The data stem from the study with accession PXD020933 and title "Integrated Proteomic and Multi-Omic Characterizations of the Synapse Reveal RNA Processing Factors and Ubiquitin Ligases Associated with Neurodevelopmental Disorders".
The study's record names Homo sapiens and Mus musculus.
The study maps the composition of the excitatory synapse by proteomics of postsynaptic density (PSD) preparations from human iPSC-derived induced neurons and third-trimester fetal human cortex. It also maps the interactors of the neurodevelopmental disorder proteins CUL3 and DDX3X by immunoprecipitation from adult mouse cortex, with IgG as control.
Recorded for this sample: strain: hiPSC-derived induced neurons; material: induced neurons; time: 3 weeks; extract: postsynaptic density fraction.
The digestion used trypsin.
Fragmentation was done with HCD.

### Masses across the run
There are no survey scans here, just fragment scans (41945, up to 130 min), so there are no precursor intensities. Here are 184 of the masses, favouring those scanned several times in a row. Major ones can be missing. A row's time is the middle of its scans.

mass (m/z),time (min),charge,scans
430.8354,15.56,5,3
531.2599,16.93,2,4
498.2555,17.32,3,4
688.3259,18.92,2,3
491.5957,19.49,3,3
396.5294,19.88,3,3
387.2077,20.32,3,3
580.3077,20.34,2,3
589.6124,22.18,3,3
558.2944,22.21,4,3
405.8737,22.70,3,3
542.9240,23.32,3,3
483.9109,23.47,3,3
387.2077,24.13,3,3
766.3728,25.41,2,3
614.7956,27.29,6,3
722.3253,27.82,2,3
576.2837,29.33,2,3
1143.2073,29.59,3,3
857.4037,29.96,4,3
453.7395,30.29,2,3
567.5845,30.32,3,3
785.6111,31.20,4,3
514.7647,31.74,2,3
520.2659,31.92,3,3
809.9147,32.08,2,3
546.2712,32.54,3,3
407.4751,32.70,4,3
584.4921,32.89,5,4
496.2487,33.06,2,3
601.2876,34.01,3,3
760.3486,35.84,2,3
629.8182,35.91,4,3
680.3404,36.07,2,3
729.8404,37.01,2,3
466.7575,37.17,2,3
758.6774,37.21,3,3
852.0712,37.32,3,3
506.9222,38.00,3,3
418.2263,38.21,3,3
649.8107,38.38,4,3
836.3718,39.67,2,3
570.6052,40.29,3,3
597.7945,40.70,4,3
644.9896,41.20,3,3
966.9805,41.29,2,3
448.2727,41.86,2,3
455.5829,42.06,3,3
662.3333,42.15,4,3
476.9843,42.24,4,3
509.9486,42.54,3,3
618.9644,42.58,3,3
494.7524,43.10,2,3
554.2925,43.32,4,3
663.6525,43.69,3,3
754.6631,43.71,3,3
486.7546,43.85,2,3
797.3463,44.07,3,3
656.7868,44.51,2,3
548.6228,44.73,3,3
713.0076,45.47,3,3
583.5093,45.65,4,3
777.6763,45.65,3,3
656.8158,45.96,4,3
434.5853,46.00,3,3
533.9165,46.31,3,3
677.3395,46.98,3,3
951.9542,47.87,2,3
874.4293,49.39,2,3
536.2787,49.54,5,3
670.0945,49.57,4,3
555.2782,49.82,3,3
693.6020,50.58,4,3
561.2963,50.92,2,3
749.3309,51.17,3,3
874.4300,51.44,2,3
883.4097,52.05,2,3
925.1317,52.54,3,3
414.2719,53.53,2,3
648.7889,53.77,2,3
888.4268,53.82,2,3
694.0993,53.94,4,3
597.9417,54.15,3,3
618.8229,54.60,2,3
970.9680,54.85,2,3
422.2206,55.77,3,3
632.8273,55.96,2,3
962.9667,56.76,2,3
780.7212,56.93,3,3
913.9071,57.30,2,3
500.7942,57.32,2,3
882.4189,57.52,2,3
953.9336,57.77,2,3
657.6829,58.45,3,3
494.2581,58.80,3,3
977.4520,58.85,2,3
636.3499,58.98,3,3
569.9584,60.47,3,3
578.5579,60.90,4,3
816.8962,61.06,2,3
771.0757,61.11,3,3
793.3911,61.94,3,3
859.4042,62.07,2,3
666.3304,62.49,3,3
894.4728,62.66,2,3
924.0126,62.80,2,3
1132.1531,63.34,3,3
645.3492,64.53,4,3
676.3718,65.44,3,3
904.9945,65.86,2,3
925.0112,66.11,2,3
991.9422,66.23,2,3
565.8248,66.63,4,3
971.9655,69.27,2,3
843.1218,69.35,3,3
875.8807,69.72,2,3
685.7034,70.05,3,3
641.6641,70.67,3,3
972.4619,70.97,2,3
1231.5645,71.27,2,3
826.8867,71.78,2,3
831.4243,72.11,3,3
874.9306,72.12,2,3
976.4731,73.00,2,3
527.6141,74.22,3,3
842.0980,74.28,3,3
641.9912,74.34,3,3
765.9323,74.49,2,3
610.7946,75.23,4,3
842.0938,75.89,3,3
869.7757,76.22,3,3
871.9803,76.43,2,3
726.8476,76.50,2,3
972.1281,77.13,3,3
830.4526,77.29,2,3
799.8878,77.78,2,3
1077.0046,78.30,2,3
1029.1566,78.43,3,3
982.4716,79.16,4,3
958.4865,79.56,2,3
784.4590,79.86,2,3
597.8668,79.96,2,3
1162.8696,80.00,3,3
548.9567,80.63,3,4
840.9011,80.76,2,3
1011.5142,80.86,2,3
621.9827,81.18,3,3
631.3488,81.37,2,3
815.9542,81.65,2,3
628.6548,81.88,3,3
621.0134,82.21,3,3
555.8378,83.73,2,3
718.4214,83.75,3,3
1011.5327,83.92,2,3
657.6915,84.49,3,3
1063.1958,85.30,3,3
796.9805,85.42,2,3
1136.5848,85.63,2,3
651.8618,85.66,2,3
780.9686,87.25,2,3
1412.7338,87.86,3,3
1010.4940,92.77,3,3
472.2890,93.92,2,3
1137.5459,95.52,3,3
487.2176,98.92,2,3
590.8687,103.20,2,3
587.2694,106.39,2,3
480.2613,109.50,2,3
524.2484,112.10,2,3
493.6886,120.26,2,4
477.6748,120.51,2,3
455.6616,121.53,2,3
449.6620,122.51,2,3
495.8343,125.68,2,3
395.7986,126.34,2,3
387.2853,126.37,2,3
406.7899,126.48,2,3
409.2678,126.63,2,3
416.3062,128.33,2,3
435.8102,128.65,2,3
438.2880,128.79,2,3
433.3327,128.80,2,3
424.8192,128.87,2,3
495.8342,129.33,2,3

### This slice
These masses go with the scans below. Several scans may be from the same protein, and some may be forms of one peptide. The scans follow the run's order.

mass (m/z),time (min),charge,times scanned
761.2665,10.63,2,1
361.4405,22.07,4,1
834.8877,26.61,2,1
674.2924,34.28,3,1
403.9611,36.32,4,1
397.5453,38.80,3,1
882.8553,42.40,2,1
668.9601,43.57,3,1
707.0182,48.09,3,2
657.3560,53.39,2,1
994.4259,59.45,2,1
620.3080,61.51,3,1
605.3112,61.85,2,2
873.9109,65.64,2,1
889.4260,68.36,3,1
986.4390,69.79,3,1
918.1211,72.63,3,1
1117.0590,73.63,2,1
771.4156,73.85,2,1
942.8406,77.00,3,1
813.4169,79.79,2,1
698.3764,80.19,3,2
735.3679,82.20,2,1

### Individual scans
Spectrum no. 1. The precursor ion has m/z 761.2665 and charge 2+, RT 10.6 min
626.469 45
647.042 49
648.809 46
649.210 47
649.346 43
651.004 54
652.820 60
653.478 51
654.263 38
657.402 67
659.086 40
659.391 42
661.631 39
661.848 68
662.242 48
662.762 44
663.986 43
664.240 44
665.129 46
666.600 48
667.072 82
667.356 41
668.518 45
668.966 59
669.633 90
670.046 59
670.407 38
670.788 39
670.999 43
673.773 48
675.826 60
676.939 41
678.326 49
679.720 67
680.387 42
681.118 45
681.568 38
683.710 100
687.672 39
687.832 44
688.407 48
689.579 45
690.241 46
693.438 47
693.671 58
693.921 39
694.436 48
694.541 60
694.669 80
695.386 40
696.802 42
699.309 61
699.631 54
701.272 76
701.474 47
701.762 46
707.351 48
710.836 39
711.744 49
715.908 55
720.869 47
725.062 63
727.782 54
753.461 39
Peak labels: none made
Candidate: none found

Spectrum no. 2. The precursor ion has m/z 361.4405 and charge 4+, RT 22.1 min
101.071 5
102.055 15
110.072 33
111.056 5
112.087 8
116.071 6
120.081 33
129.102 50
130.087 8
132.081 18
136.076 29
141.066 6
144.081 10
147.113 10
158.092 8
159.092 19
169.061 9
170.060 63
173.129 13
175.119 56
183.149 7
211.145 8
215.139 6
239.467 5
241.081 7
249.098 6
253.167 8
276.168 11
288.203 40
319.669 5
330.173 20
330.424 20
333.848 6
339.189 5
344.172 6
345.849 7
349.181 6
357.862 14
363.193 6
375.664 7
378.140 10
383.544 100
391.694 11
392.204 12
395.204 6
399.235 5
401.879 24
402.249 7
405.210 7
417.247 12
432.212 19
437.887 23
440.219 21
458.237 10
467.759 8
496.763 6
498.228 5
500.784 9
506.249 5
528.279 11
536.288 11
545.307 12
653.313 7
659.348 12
Peak labels: {"y(1) +R": 175.119, "y(2) +L": 288.203, "y(3) +E": 417.247, "y(4) +Q": 545.307, "y(5) +N": 659.348, "y(7)++ +FK": 467.759, "y(8)++ +H": 536.288, "y(8)+++": 357.862, "y(1)-NH3": 158.092, "y(3)-H2O": 399.235, "y(4)-NH3": 528.279, "a(2)": 215.139, "imm(Q)": 101.071, "imm(E)": 102.055, "imm(H)": 110.072, "imm(R-NH3)": 112.087, "imm(F)": 120.081}
Candidate: LEEHFKNQELR (99%)
Protein: Importin-5 (IPO5, O00410)

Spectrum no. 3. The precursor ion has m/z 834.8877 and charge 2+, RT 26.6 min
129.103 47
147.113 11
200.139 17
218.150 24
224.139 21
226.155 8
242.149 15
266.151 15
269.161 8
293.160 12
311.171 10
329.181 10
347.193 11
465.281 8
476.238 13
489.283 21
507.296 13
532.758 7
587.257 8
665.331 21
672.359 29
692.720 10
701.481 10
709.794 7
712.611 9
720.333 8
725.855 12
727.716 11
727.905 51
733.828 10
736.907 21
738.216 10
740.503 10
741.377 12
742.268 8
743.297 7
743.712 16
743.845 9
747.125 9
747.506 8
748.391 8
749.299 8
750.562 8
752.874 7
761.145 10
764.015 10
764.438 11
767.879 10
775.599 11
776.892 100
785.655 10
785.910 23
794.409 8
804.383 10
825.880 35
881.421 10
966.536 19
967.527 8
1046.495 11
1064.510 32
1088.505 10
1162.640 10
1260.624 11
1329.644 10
Peak labels: {"y(1) +K": 147.113, "y(2) +A": 218.150, "y(3) +E": 347.193, "y(4) +E": 476.238, "b(8)": 1064.510, "b(8)++": 532.758, "y(1)-H2O": 129.103, "y(2)-H2O": 200.139, "y(3)-H2O": 329.181, "y(5)-H2O": 587.257, "b(8)-H2O": 1046.495, "p-H2O++": 825.880}
Candidate: KC[Carbamidomethyl]SRQQEFEEEAK (90%)
Protein: Isoform 5 of Aprataxin (APTX, Q7Z2E3-5)

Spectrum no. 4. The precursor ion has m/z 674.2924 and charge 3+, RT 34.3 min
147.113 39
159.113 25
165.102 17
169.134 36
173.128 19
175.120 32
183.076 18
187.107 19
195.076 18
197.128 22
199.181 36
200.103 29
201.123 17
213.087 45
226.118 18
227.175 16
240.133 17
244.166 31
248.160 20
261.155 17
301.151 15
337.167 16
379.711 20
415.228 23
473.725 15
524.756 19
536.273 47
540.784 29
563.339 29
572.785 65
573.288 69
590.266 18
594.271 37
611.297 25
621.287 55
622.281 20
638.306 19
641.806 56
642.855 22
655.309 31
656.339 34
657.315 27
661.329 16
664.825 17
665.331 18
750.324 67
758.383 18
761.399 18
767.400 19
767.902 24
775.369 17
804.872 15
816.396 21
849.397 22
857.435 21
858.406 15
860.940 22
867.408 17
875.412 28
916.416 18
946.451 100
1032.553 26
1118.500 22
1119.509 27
Peak labels: {"y(1) +K": 147.113, "y(2) +N": 261.155, "y(7)": 750.324, "y(8) +V": 849.397, "y(9) +P": 946.451, "y(9)++": 473.725, "b(5)": 621.287, "b(2)-NH3": 240.133}
Candidate: QKFC[Carbamidomethyl]GM[Oxidation]FC[Carbamidomethyl]PVEGSSENK (90%)
Protein: Dihydropyrimidinase-related protein 2 (Dpysl2, A0AAQ4VMY7, Mus musculus)

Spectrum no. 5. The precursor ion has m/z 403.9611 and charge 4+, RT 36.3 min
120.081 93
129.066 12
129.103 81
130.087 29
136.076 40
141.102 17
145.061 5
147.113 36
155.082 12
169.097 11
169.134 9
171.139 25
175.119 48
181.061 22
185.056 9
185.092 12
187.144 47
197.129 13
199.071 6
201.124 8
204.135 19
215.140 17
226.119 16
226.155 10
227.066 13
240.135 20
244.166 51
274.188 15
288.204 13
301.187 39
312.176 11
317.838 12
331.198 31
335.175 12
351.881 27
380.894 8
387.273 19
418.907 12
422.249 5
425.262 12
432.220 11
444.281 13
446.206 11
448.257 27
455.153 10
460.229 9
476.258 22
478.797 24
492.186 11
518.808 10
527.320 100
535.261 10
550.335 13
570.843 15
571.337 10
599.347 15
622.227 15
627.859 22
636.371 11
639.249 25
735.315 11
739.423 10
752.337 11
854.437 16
Peak labels: {"y(1) +R": 175.119, "y(2) +V": 274.188, "y(3) +L": 387.273, "y(4) +Y": 550.335, "y(6)++ +RH": 422.249, "y(7)++ +I": 478.797, "y(8)++ +P": 527.320, "y(8)+++": 351.881, "y(9)++ +S": 570.843, "y(9)+++": 380.894, "y(10)++ +G": 599.347, "y(11)++ +G": 627.859, "y(11)+++": 418.907, "y(8)-NH3++": 518.808, "b(2)-NH3": 227.066, "b(5)-H2O": 455.153, "imm(Y)": 136.076}
Candidate: QDDGGSPIRHYLVR (99%)
Protein: Neural cell adhesion molecule 1 (NCAM1, P13591)

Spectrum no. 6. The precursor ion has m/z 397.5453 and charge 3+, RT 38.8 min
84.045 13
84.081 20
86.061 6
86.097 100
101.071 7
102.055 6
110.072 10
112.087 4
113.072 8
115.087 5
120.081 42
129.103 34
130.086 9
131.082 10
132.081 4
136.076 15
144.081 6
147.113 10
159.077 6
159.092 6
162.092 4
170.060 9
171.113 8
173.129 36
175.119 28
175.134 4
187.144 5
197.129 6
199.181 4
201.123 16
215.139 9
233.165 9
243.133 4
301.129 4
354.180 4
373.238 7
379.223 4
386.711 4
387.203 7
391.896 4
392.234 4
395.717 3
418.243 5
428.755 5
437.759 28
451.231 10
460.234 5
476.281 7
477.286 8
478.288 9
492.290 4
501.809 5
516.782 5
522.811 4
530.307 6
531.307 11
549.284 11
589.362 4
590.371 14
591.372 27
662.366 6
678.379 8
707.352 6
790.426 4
Peak labels: {"y(1) +R": 175.119, "y(3) +KD": 418.243, "y(4) +M": 549.284, "y(5) +I": 662.366, "y(6) +Q": 790.426, "y(6)++": 395.717, "y(7)++ +E": 460.234, "y(8)++ +L": 516.782, "b(2) +GT": 159.077, "y(6)-H2O++": 386.711, "y(6)-NH3++": 387.203, "y(7)-H2O++": 451.231, "a(2)": 131.082, "imm(E-H2O)": 84.045, "imm(K-NH3)": 84.081, "imm(L/I)": 86.097, "imm(Q)": 101.071, "imm(E)": 102.055, "imm(R-NH3)": 112.087}
Candidate: GTLEQIMKDR (99%)
Protein: Serine/threonine-protein kinase MARK2 (MARK2, Q7KZI7) (or a close relative)

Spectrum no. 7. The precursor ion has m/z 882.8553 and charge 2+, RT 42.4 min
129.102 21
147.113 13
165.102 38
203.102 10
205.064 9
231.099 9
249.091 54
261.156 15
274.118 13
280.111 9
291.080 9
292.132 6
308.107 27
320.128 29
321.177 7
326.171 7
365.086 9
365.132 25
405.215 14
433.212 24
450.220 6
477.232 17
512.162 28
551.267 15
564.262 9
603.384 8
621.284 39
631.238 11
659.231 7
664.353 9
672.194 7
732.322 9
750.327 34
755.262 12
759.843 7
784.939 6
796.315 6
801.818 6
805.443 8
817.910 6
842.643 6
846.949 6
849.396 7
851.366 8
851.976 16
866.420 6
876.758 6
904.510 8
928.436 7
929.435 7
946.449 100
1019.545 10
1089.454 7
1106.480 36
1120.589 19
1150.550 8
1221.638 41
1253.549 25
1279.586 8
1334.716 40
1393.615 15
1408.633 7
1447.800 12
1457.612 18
Relative to scan 4, this peptide measures about 256.16 Da lighter. The peaks in common include scan 4's y(1), y(2), y(7), y(8) and y(9). Shifted by that mass: that scan's b(5) to 365.132 (b(3) here).
Peak labels: {"y(1) +K": 147.113, "y(2) +N": 261.156, "y(4) +SE": 477.232, "y(5) +S": 564.262, "y(6) +G": 621.284, "y(7) +E": 750.327, "y(8) +V": 849.396, "y(9) +P": 946.449, "y(10) +C[Carbamidomethyl]": 1106.480, "y(11) +F": 1253.549, "y(13) +GM[Oxidation]": 1457.612, "b(2) +FC[Carbamidomethyl]": 308.107, "b(3) +G": 365.132, "b(4) +M[Oxidation]": 512.162, "b(5) +F": 659.231, "y(1)-H2O": 129.102, "y(7)-H2O": 732.322, "y(9)-H2O": 928.436, "y(10)-NH3": 1089.454, "y(13)-CH4SO": 1393.615, "b(6)-CH4SO": 755.262, "a(2)": 280.111, "a(5)": 631.238, "GM[Oxidation] internal": 205.064, "PVE internal": 326.171, "y(9)-H2O iso1": 929.435}
Candidate: FC[Carbamidomethyl]GM[Oxidation]FC[Carbamidomethyl]PVEGSSENK (99%)
Protein: Dihydropyrimidinase-related protein 2 (Dpysl2, A0AAQ4VMY7, Mus musculus)

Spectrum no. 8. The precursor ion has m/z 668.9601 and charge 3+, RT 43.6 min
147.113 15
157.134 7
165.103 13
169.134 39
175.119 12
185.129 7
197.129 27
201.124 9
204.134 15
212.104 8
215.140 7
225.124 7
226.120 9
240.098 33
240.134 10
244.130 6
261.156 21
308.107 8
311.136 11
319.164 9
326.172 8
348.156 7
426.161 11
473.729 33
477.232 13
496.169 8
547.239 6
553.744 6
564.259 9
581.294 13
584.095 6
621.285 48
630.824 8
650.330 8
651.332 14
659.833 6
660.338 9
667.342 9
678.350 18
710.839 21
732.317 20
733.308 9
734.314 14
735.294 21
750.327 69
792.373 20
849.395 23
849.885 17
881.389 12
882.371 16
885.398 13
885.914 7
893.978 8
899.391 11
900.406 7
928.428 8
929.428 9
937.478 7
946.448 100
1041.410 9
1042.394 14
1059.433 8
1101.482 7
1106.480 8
Compared with scan 4, the neutral mass is about 16.00 Da lighter. Recurring here: that scan's b(5), y(1), y(2), y(7), y(8), y(9) and y(9)++.
Peak labels: {"y(1) +K": 147.113, "y(2) +N": 261.156, "y(4) +SE": 477.232, "y(7) +EGS": 750.327, "y(8) +V": 849.395, "y(9) +P": 946.448, "y(9)++": 473.729, "y(10) +C[Carbamidomethyl]": 1106.480, "y(10)++": 553.744, "b(4)": 564.259, "b(5) +G": 621.285, "b(7) +MF": 899.391, "y(2)-NH3": 244.130, "y(7)-H2O": 732.317, "y(7)-NH3": 733.308, "y(9)-NH3": 929.428, "b(2)-NH3": 240.134, "b(4)-NH3": 547.239, "b(6)-H2O": 734.314, "b(6)-NH3": 735.294, "b(7)-H2O": 881.389, "b(7)-NH3": 882.371, "b(8)-H2O": 1041.410, "b(8)-NH3": 1042.394, "PV-CO internal": 169.134, "PV internal": 197.129, "FC[Carbamidomethyl] internal": 308.107, "PVE internal": 326.172, "FC[Carbamidomethyl]GM internal": 496.169}
Candidate: QKFC[Carbamidomethyl]GMFC[Carbamidomethyl]PVEGSSENK (99%)
Protein: Dihydropyrimidinase-related protein 2 (Dpysl2, A0AAQ4VMY7, Mus musculus)

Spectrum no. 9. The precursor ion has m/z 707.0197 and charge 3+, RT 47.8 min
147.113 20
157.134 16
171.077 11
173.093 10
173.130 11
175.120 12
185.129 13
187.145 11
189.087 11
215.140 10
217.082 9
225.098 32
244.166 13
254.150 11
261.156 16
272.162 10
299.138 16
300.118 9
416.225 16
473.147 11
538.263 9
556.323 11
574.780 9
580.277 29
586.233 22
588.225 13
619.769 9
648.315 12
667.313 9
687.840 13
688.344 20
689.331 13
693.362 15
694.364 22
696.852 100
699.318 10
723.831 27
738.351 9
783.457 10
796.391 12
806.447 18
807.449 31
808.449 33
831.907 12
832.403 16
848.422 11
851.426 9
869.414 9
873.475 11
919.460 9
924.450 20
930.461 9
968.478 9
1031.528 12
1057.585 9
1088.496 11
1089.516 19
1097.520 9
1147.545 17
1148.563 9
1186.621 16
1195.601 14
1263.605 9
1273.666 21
Peak labels: {"y(1) +R": 175.120, "y(4) +PGS": 416.225, "y(6) +TM": 648.315, "y(8) +SL": 848.422, "y(11) +GKD": 1148.563, "y(11)++": 574.780, "y(12) +N[Deamidated]": 1263.605, "y(15)++ +SIQ": 796.391, "y(16)++ +A": 831.907, "y(18)++ +GQ": 924.450, "b(3) +ASL": 272.162, "b(3)-H2O": 254.150, "a(3)": 244.166, "y(16)++ iso1": 832.403}
Candidate: ASLGQASIQN[Deamidated]GKDSLTMPGSR (90%)
Protein: Serine/threonine-protein kinase MARK2 (MARK2, Q7KZI7)

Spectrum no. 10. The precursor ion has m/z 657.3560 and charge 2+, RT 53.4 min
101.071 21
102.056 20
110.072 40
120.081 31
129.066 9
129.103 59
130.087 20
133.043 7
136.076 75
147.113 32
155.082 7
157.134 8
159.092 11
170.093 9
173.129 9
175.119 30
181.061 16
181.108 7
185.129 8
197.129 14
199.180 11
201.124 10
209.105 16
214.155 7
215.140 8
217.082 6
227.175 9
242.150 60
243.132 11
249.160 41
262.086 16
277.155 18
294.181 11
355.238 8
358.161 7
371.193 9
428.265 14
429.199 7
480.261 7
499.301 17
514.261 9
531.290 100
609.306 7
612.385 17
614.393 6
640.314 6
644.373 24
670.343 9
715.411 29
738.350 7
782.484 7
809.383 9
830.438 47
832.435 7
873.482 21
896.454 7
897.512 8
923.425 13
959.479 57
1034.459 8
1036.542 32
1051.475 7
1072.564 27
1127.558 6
Peak labels: {"y(1) +R": 175.119, "y(5)": 531.290, "y(6) +I": 644.373, "y(7) +A": 715.411, "y(8) +D": 830.438, "y(9) +E": 959.479, "y(10) +L": 1072.564, "b(2) +GA": 129.066, "b(3) +I": 242.150, "b(4) +L": 355.238, "b(7) +EDA": 670.343, "y(5)-NH3": 514.261, "a(2)": 101.071, "a(3)": 214.155, "LED internal": 358.161, "LEDA internal": 429.199, "imm(E)": 102.056}
Candidate: GAILEDAIPSTAR (99%)
Protein: Signal-induced proliferation-associated 1-like protein 2 (SIPA1L2, Q9P2F8)
Probable co-eluting peptide: NM[Oxidation]QNAEEWFK (2+), giving y(1) 147.113, b(2) 262.086, y(2) 294.181, y(3) 480.261, y(4) 609.306, y(5) 738.350, y(6) 809.383, y(7) 923.425

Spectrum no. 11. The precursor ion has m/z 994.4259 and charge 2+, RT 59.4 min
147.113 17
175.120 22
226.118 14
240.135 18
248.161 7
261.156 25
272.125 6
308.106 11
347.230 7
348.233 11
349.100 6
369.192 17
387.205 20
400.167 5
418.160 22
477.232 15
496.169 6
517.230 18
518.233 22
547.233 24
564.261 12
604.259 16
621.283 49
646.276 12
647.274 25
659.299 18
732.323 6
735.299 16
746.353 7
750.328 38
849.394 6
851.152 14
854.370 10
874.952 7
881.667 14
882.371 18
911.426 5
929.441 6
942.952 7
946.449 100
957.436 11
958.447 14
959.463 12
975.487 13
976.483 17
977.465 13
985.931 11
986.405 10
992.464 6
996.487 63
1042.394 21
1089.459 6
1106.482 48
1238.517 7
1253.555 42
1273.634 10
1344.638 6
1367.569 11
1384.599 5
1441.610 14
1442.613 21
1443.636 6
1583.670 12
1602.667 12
Against scan 8, this peptide measures about 17.02 Da lighter. Shared peaks include scan 8's y(1), y(2), y(4), y(7), y(8), y(9) and y(10). Moved by the same mass: that scan's b(4) to 547.233, b(5) to 604.259, b(7) to 882.371.
Peak labels: {"y(1) +K": 147.113, "y(2) +N": 261.156, "y(4) +SE": 477.232, "y(5) +S": 564.261, "y(6) +G": 621.283, "y(7) +E": 750.328, "y(8) +V": 849.394, "y(9) +P": 946.449, "y(10) +C[Carbamidomethyl]": 1106.482, "y(11) +F": 1253.555, "y(12) +M": 1384.599, "y(13) +G": 1441.610, "b(2) +[Gln->pyro-Glu]-QK": 240.135, "b(3) +F": 387.205, "b(4) +C[Carbamidomethyl]": 547.233, "b(5) +G": 604.259, "b(6) +M": 735.299, "b(7) +F": 882.371, "b(8) +C[Carbamidomethyl]": 1042.394, "b(10) +PV": 1238.517, "b(11) +E": 1367.569, "y(7)-H2O": 732.323, "y(10)-NH3": 1089.459, "b(3)-H2O": 369.192, "a(7)": 854.370, "FC[Carbamidomethyl] internal": 308.106, "C[Carbamidomethyl]GM internal": 349.100, "SSEN internal": 418.160, "FC[Carbamidomethyl]GM internal": 496.169, "y(13) iso1": 1442.613}
Candidate: [Gln->pyro-Glu]-QKFC[Carbamidomethyl]GMFC[Carbamidomethyl]PVEGSSENK (99%)
Protein: Dihydropyrimidinase-related protein 2 (Dpysl2, A0AAQ4VMY7, Mus musculus)

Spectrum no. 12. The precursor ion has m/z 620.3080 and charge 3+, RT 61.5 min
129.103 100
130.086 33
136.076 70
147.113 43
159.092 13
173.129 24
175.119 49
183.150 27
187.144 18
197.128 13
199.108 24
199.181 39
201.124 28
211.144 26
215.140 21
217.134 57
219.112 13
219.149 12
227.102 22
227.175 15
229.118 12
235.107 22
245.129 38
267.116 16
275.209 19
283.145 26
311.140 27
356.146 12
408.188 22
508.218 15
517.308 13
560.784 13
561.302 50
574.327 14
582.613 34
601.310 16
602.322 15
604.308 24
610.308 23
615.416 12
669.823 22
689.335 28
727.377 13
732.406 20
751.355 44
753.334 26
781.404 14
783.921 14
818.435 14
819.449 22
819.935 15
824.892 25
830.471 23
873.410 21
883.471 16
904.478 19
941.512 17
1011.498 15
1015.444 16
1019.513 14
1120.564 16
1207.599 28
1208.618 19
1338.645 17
Peak labels: {"y(1) +K": 147.113, "y(2) +K": 275.209, "y(5) +NLL": 615.416, "y(7) +C[Carbamidomethyl]E": 904.478, "y(8) +D": 1019.513, "y(9) +T": 1120.564, "y(9)++": 560.784, "y(10) +S": 1207.599, "y(10)++": 604.308, "y(11) +M": 1338.645, "y(11)++": 669.823, "y(12)++ +Y": 751.355, "y(13)++ +F": 824.892, "y(14)++ +P": 873.410, "y(14)+++": 582.613, "b(2) +IP": 211.144, "y(1)-H2O": 129.103, "y(1)-NH3": 130.086, "a(2)": 183.150, "imm(Y)": 136.076}
Candidate: IPFYMSTDC[Carbamidomethyl]ENLLKK (99%)
Protein: Serine/threonine-protein kinase MARK2 (MARK2, Q7KZI7) (or a close relative)

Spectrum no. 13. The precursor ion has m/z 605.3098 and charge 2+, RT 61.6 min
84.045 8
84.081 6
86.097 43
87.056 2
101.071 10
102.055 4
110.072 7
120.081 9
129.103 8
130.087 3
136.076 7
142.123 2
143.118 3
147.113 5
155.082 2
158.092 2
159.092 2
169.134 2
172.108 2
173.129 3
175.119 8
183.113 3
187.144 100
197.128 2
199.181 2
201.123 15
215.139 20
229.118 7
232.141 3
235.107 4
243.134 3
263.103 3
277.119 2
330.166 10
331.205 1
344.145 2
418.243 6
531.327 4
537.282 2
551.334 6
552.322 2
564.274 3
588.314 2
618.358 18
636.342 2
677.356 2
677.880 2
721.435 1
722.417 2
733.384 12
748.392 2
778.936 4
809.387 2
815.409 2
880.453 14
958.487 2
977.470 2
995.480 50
Peak labels: {"y(1) +R": 175.119, "y(2) +G": 232.141, "y(3) +V": 331.205, "y(4) +S": 418.243, "y(5) +L": 531.327, "y(6) +S": 618.358, "y(7) +D": 733.384, "y(8) +F": 880.453, "y(9) +D": 995.480, "b(2) +TI": 215.139, "b(3) +D": 330.166, "y(1)-NH3": 158.092, "y(9)-H2O": 977.470, "b(2)-H2O": 197.128, "a(2)": 187.144, "SL-CO internal": 173.129, "SL-H2O internal": 183.113, "SL internal": 201.123, "ID internal": 229.118, "DF-CO internal": 235.107, "DF internal": 263.103, "imm(L/I)": 86.097, "imm(F)": 120.081}
Candidate: TIDFDSLSVGR (99%)
Protein: Dihydropyrimidinase-related protein 2 (Dpysl2, A0AAQ4VMY7, Mus musculus)

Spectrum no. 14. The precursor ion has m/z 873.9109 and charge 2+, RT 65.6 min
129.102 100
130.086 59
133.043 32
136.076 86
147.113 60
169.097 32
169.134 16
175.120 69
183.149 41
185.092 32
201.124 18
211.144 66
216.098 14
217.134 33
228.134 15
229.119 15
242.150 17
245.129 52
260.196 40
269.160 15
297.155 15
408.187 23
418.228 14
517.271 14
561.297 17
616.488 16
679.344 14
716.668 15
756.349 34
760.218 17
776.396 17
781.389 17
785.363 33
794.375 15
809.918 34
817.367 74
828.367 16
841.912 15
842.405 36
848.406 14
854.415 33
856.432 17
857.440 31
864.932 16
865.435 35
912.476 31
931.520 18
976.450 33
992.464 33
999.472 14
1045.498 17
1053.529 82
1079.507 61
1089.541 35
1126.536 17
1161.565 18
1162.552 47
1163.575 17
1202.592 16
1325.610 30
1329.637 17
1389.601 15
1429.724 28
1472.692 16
Compared with scan 12, this peptide measures about 112.09 Da lighter. The peaks in common include scan 12's b(2) and y(1). Moved by the same mass, divided by the ion's charge: scan 12's y(14)++ to 817.367 (y(13)++ here).
Peak labels: {"y(1) +K": 147.113, "y(2) +L": 260.196, "y(6)": 776.396, "y(8) +TD": 992.464, "y(9) +S": 1079.507, "y(11) +YM[Oxidation]": 1389.601, "y(13)++ +PF": 817.367, "b(2) +IP": 211.144, "y(1)-H2O": 129.102, "y(1)-NH3": 130.086, "y(11)-CH4SO": 1325.610, "y(13)-CH4SO++": 785.363, "a(2)": 183.149, "p-CH4SO++": 841.912, "imm(C(cam))": 133.043, "imm(Y)": 136.076}
Candidate: IPFYM[Oxidation]STDC[Carbamidomethyl]ENLLK (99%)
Protein: Serine/threonine-protein kinase MARK2 (MARK2, Q7KZI7) (or a close relative)

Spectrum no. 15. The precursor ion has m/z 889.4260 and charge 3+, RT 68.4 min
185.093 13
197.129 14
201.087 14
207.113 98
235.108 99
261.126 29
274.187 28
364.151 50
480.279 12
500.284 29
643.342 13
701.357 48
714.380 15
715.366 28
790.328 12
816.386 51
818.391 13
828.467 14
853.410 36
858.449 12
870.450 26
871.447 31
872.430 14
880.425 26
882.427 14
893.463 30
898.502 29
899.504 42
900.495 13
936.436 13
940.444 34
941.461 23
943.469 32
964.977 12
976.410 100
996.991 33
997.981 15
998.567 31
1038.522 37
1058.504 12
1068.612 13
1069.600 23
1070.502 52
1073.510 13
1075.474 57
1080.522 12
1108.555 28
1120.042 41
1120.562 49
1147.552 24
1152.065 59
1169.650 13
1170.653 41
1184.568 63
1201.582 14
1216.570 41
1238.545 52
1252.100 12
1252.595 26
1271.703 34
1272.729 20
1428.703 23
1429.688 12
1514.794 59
Peak labels: {"y(2) +VR": 274.187, "y(4) +PE": 500.284, "y(6) +NS": 701.357, "y(7) +D": 816.386, "y(8) +C[Carbamidomethyl]": 976.410, "y(9) +V": 1075.474, "y(10) +Y": 1238.545, "y(15)++": 940.444, "y(16)++ +L": 996.991, "y(18)++ +YF": 1152.065, "y(19)++ +E": 1216.570, "y(20)++ +A": 1252.100, "b(2) +YA": 235.108, "b(3) +E": 364.151, "b(7)": 943.469, "b(11)": 1428.703, "y(19)-CH4SO++": 1184.568, "a(2)": 207.113, "SP internal": 185.093, "AE internal": 201.087, "M[Oxidation]L internal": 261.126, "y(20)++ iso1": 1252.595}
Candidate: YAEYFLRPM[Oxidation]LQYVC[Carbamidomethyl]DNSPEVR (90%)
Protein: Importin-5 (IPO5, O00410)

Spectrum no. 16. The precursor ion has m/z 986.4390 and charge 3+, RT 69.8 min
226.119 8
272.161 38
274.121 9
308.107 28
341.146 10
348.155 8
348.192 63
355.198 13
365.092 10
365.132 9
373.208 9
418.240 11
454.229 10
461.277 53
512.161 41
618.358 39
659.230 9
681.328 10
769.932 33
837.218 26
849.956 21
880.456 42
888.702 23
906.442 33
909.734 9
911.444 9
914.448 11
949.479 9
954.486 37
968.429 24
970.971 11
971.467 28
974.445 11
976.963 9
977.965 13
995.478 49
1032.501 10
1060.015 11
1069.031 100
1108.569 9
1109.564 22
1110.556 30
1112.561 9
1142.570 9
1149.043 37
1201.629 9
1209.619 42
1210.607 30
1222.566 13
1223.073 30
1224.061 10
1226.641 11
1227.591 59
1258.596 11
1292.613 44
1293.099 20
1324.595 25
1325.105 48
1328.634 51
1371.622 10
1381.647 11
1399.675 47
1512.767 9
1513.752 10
Peak labels: {"y(4)": 418.240, "y(6) +SL": 618.358, "y(8) +FD": 880.456, "y(9) +D": 995.478, "y(10) +I": 1108.569, "y(11) +T": 1209.619, "y(17)++": 906.442, "y(18)++ +E": 970.971, "y(20)++ +PV": 1069.031, "y(21)++ +C[Carbamidomethyl]": 1149.043, "y(22)++ +F": 1222.566, "y(24)++ +GM[Oxidation]": 1324.595, "b(2) +FC[Carbamidomethyl]": 308.107, "b(3) +G": 365.132, "b(4) +M[Oxidation]": 512.161, "b(5) +F": 659.230, "y(20)-H2O++": 1060.015, "y(24)-CH4SO++": 1292.613, "y(18)++ iso1": 971.467, "y(10) iso1": 1109.564, "y(22)++ iso1": 1223.073, "y(24)++ iso1": 1325.105}
Candidate: FC[Carbamidomethyl]GM[Oxidation]FC[Carbamidomethyl]PVEGSSENKTIDFDSLSVGR isolated at M+2 (99%)
Protein: Dihydropyrimidinase-related protein 2 (Dpysl2, A0AAQ4VMY7, Mus musculus)

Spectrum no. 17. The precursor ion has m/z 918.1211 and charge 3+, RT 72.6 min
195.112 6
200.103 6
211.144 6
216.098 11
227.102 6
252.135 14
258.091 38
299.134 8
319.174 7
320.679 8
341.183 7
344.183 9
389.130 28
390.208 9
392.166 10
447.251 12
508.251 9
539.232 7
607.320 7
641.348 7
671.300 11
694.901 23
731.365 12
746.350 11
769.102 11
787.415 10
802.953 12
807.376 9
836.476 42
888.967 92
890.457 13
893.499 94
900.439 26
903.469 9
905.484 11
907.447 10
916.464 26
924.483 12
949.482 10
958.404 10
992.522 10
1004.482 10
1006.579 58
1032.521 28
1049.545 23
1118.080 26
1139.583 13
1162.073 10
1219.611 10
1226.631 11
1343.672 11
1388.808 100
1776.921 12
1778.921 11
Peak labels: {"y(3) +GSR": 319.174, "y(4) +A": 390.208, "y(6)++ +HL": 320.679, "y(8) +PV": 836.476, "y(9) +G": 893.499, "y(9)++": 447.251, "y(10) +L": 1006.579, "y(14)": 1388.808, "y(14)++": 694.901, "y(17) +PC[Carbamidomethyl]M": 1776.921, "y(17)++": 888.967, "y(18)++ +A": 924.483, "y(20)++ +DT": 1032.521, "b(3) +GAS": 216.098, "b(4)-H2O": 299.134, "b(8)-H2O": 671.300, "b(11)-H2O": 958.404, "PC[Carbamidomethyl] internal": 258.091, "PC[Carbamidomethyl]M internal": 389.130}
Candidate: GASTDSGIDTAPC[Carbamidomethyl]MPATILGPVHLAGSR (90%)
Protein: Signal-induced proliferation-associated 1-like protein 2 (SIPA1L2, Q9P2F8)

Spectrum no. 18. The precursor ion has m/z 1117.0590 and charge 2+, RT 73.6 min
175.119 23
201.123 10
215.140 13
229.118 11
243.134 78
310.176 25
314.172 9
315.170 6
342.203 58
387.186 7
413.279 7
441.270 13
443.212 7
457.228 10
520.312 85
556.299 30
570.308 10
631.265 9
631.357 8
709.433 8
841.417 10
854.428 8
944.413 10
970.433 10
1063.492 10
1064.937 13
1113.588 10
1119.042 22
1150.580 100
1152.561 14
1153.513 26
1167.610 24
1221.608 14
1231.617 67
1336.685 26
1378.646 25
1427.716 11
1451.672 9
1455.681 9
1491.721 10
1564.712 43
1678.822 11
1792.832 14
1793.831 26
Peak labels: {"y(2) +YK": 310.176, "y(4) +PI": 520.312, "y(9)": 1150.580, "y(10) +A": 1221.608, "y(13) +NDN": 1564.712, "y(15) +DI": 1792.832, "b(2) +IE": 243.134, "b(3) +V": 342.203, "b(4) +V": 441.270, "b(5) +D": 556.299, "b(16)-NH3": 1793.831, "a(2)": 215.140, "EV-CO internal": 201.123, "EV internal": 229.118, "VVD internal": 314.172, "EVVD internal": 443.212}
Candidate: IEVVDINDNAPEFEQPIYK (99%)
Protein: Protocadherin beta-16 (PCDHB16, Q9NRJ7)

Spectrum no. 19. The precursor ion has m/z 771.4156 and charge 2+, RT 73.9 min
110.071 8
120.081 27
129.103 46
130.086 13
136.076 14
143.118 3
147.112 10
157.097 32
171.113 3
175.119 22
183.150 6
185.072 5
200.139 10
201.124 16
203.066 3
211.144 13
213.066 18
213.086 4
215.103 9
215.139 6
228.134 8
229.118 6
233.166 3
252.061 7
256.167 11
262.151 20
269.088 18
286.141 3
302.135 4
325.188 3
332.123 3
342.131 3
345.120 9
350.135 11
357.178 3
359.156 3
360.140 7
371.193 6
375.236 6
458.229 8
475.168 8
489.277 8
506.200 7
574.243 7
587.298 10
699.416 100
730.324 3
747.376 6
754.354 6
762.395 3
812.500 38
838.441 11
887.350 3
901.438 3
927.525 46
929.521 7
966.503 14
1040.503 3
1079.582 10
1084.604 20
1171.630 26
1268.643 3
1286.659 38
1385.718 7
Peak labels: none made
Candidate: unassigned

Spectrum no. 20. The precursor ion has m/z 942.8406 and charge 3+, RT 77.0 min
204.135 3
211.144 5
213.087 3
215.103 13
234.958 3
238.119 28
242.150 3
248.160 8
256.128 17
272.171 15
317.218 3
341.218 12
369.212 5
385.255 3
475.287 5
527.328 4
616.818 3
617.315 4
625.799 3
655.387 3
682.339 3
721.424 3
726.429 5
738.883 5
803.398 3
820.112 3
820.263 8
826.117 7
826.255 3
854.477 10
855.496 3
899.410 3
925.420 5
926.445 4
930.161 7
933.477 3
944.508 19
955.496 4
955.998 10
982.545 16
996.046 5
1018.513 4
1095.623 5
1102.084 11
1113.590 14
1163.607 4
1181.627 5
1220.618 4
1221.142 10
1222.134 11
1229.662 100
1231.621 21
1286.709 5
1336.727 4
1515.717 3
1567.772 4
Peak labels: {"y(2) +PR": 272.171, "y(3) +I": 385.255, "y(5) +AA": 527.328, "y(6) +Q": 655.387, "y(7) +A": 726.429, "y(8) +Q": 854.477, "y(9) +Q": 982.545, "y(10) +L": 1095.623, "y(17)++": 996.046, "y(19)++ +PD": 1102.084, "y(22)++ +PGT": 1229.662, "b(3) +ASP": 256.128, "b(4) +I": 369.212, "y(22)-NH3++": 1221.142, "b(3)-H2O": 238.119, "a(4)": 341.218, "PI internal": 211.144, "PD internal": 213.087, "QL internal": 242.150}
Candidate: ASPIPGTPDRLPC[Carbamidomethyl]QQLLQQAQAAIPR (90%)
Protein: Signal-induced proliferation-associated 1-like protein 2 (SIPA1L2, Q9P2F8)

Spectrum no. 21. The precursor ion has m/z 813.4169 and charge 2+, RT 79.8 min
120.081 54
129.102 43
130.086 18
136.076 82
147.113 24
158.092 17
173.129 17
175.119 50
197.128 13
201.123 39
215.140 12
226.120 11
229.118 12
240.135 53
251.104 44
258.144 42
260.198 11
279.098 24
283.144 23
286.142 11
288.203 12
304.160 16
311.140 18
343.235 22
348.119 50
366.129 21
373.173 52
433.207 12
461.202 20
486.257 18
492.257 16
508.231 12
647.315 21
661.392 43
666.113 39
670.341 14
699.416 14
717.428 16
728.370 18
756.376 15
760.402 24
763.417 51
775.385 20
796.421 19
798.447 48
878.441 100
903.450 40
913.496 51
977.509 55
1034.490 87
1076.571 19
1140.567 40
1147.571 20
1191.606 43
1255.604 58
Peak labels: {"y(1) +R": 175.119, "y(4) +LM[Oxidation]G": 492.257, "y(7) +SAL": 763.417, "y(8) +D": 878.441, "y(9) +V": 977.509, "y(10) +Y": 1140.567, "y(11) +D": 1255.604, "b(2) +IS": 201.123, "b(3) +G": 258.144, "b(5) +LD": 486.257, "y(1)-NH3": 158.092, "y(7)-CH4SO": 699.416, "y(10)-CH4SO": 1076.571, "y(11)-CH4SO": 1191.606, "b(3)-H2O": 240.135, "a(2)": 173.129, "GLD internal": 286.142, "SGLD internal": 373.173, "imm(Y)": 136.076}
Candidate: ISGLDYVDSALLM[Oxidation]GR (99%)
Protein: Signal-induced proliferation-associated 1-like protein 2 (SIPA1L2, Q9P2F8)

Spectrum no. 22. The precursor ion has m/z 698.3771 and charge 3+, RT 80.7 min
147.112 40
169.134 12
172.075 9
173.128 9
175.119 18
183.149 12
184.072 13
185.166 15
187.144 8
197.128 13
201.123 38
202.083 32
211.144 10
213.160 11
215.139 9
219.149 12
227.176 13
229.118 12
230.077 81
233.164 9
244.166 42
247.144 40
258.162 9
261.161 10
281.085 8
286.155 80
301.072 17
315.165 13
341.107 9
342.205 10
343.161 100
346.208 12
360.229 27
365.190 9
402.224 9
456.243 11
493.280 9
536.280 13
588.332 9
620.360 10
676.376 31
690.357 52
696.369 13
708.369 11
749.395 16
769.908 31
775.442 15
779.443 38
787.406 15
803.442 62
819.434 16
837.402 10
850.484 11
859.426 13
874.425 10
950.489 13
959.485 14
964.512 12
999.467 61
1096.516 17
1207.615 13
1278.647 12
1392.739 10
Peak labels: {"y(1) +K": 147.112, "y(2) +P": 244.166, "y(6)": 779.443, "y(7) +A": 850.484, "y(8) +N": 964.512, "y(10) +DQ": 1207.615, "y(11) +A": 1278.647, "y(12)++ +L": 696.369, "y(13)++ +F": 769.908, "y(14)++ +V": 819.434, "b(2) +ND": 230.077, "b(3) +L": 343.161, "b(4) +I": 456.243, "a(2)": 202.083, "a(3)": 315.165, "IVF internal": 360.229}
Candidate: NDLIVFLADQNAPYFKPK (99%)
Protein: T-cell immunomodulatory protein (ITFG1, Q8TB96)

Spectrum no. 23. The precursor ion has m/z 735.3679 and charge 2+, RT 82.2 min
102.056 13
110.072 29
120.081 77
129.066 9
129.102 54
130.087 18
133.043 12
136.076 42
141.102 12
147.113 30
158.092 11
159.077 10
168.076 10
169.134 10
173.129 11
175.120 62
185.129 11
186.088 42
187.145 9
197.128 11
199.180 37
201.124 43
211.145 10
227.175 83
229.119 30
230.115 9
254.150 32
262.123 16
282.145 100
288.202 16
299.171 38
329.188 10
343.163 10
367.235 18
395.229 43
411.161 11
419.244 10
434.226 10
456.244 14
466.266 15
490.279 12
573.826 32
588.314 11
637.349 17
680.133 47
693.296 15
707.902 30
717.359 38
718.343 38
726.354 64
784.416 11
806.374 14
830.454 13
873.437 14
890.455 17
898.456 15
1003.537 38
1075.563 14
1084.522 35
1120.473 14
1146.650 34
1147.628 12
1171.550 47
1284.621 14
Peak labels: {"y(1) +R": 175.120, "y(2) +L": 288.202, "y(3) +M": 419.244, "y(4) +A": 490.279, "y(5) +F": 637.349, "y(6) +F": 784.416, "y(7) +N": 898.456, "y(9) +GE": 1084.522, "y(10) +S": 1171.550, "y(11) +L": 1284.621, "b(2) +QG": 186.088, "b(3) +L": 299.171, "b(2)-H2O": 168.076, "b(3)-NH3": 282.145, "a(2)": 158.092, "p-H2O++": 726.354, "imm(E)": 102.056, "imm(F)": 120.081}
Candidate: QGLSGENFFAMLR (99%)
Protein: Signal-induced proliferation-associated 1-like protein 2 (SIPA1L2, Q9P2F8)

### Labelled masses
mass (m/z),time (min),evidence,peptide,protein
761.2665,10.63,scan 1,unassigned,-
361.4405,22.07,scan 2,LEEHFKNQELR,IPO5
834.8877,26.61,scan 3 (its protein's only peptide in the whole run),KC[Carbamidomethyl]SRQQEFEEEAK,APTX (rests on one peptide)
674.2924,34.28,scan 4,QKFC[Carbamidomethyl]GM[Oxidation]FC[Carbamidomethyl]PVEGSSENK,Dpysl2
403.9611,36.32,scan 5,QDDGGSPIRHYLVR,NCAM1
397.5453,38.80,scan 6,GTLEQIMKDR,MARK2 (or a close relative)
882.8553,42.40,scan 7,FC[Carbamidomethyl]GM[Oxidation]FC[Carbamidomethyl]PVEGSSENK,Dpysl2
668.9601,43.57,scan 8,QKFC[Carbamidomethyl]GMFC[Carbamidomethyl]PVEGSSENK,Dpysl2
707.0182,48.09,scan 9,ASLGQASIQN[Deamidated]GKDSLTMPGSR,MARK2
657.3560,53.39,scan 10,GAILEDAIPSTAR,SIPA1L2
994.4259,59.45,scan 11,[Gln->pyro-Glu]-QKFC[Carbamidomethyl]GMFC[Carbamidomethyl]PVEGSSENK,Dpysl2
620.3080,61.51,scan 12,IPFYMSTDC[Carbamidomethyl]ENLLKK,MARK2 (or a close relative)
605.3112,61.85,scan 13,TIDFDSLSVGR,Dpysl2
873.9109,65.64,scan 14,IPFYM[Oxidation]STDC[Carbamidomethyl]ENLLK,MARK2 (or a close relative)
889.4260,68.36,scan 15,YAEYFLRPM[Oxidation]LQYVC[Carbamidomethyl]DNSPEVR,IPO5
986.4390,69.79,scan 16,FC[Carbamidomethyl]GM[Oxidation]FC[Carbamidomethyl]PVEGSSENKTIDFDSLSVGR isolated at M+2,Dpysl2
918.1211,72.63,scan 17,GASTDSGIDTAPC[Carbamidomethyl]MPATILGPVHLAGSR,SIPA1L2
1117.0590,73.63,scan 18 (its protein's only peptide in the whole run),IEVVDINDNAPEFEQPIYK,PCDHB16 (rests on one peptide)
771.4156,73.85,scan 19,unassigned,-
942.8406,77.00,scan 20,ASPIPGTPDRLPC[Carbamidomethyl]QQLLQQAQAAIPR,SIPA1L2
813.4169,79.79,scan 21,ISGLDYVDSALLM[Oxidation]GR,SIPA1L2
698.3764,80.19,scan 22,NDLIVFLADQNAPYFKPK,ITFG1
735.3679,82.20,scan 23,QGLSGENFFAMLR,SIPA1L2

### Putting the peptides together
- Scans 2 and 15: 2 peptides of Importin-5 (IPO5, O00410). These scans cover residues 801-811 and 902-922 of its 1097 residues.
- Scans 4, 7, 8, 11, 13 and 16: 4 peptides of Dihydropyrimidinase-related protein 2 (Dpysl2, A0AAQ4VMY7, Mus musculus). These scans cover residues 32-59 of its 673 residues.
- Scans 6, 9, 12 and 14: 4 peptides of Serine/threonine-protein kinase MARK2 (MARK2, Q7KZI7). These scans cover residues 269-283, 293-302 and 492-512 of its 788 residues. 3 of the peptides could also come from a close relative.
- Scans 10, 17, 20, 21 and 23: 5 peptides of Signal-induced proliferation-associated 1-like protein 2 (SIPA1L2, Q9P2F8). These scans cover residues 201-213, 258-272, 545-557, 1080-1105 and 1260-1287 of its 1722 residues.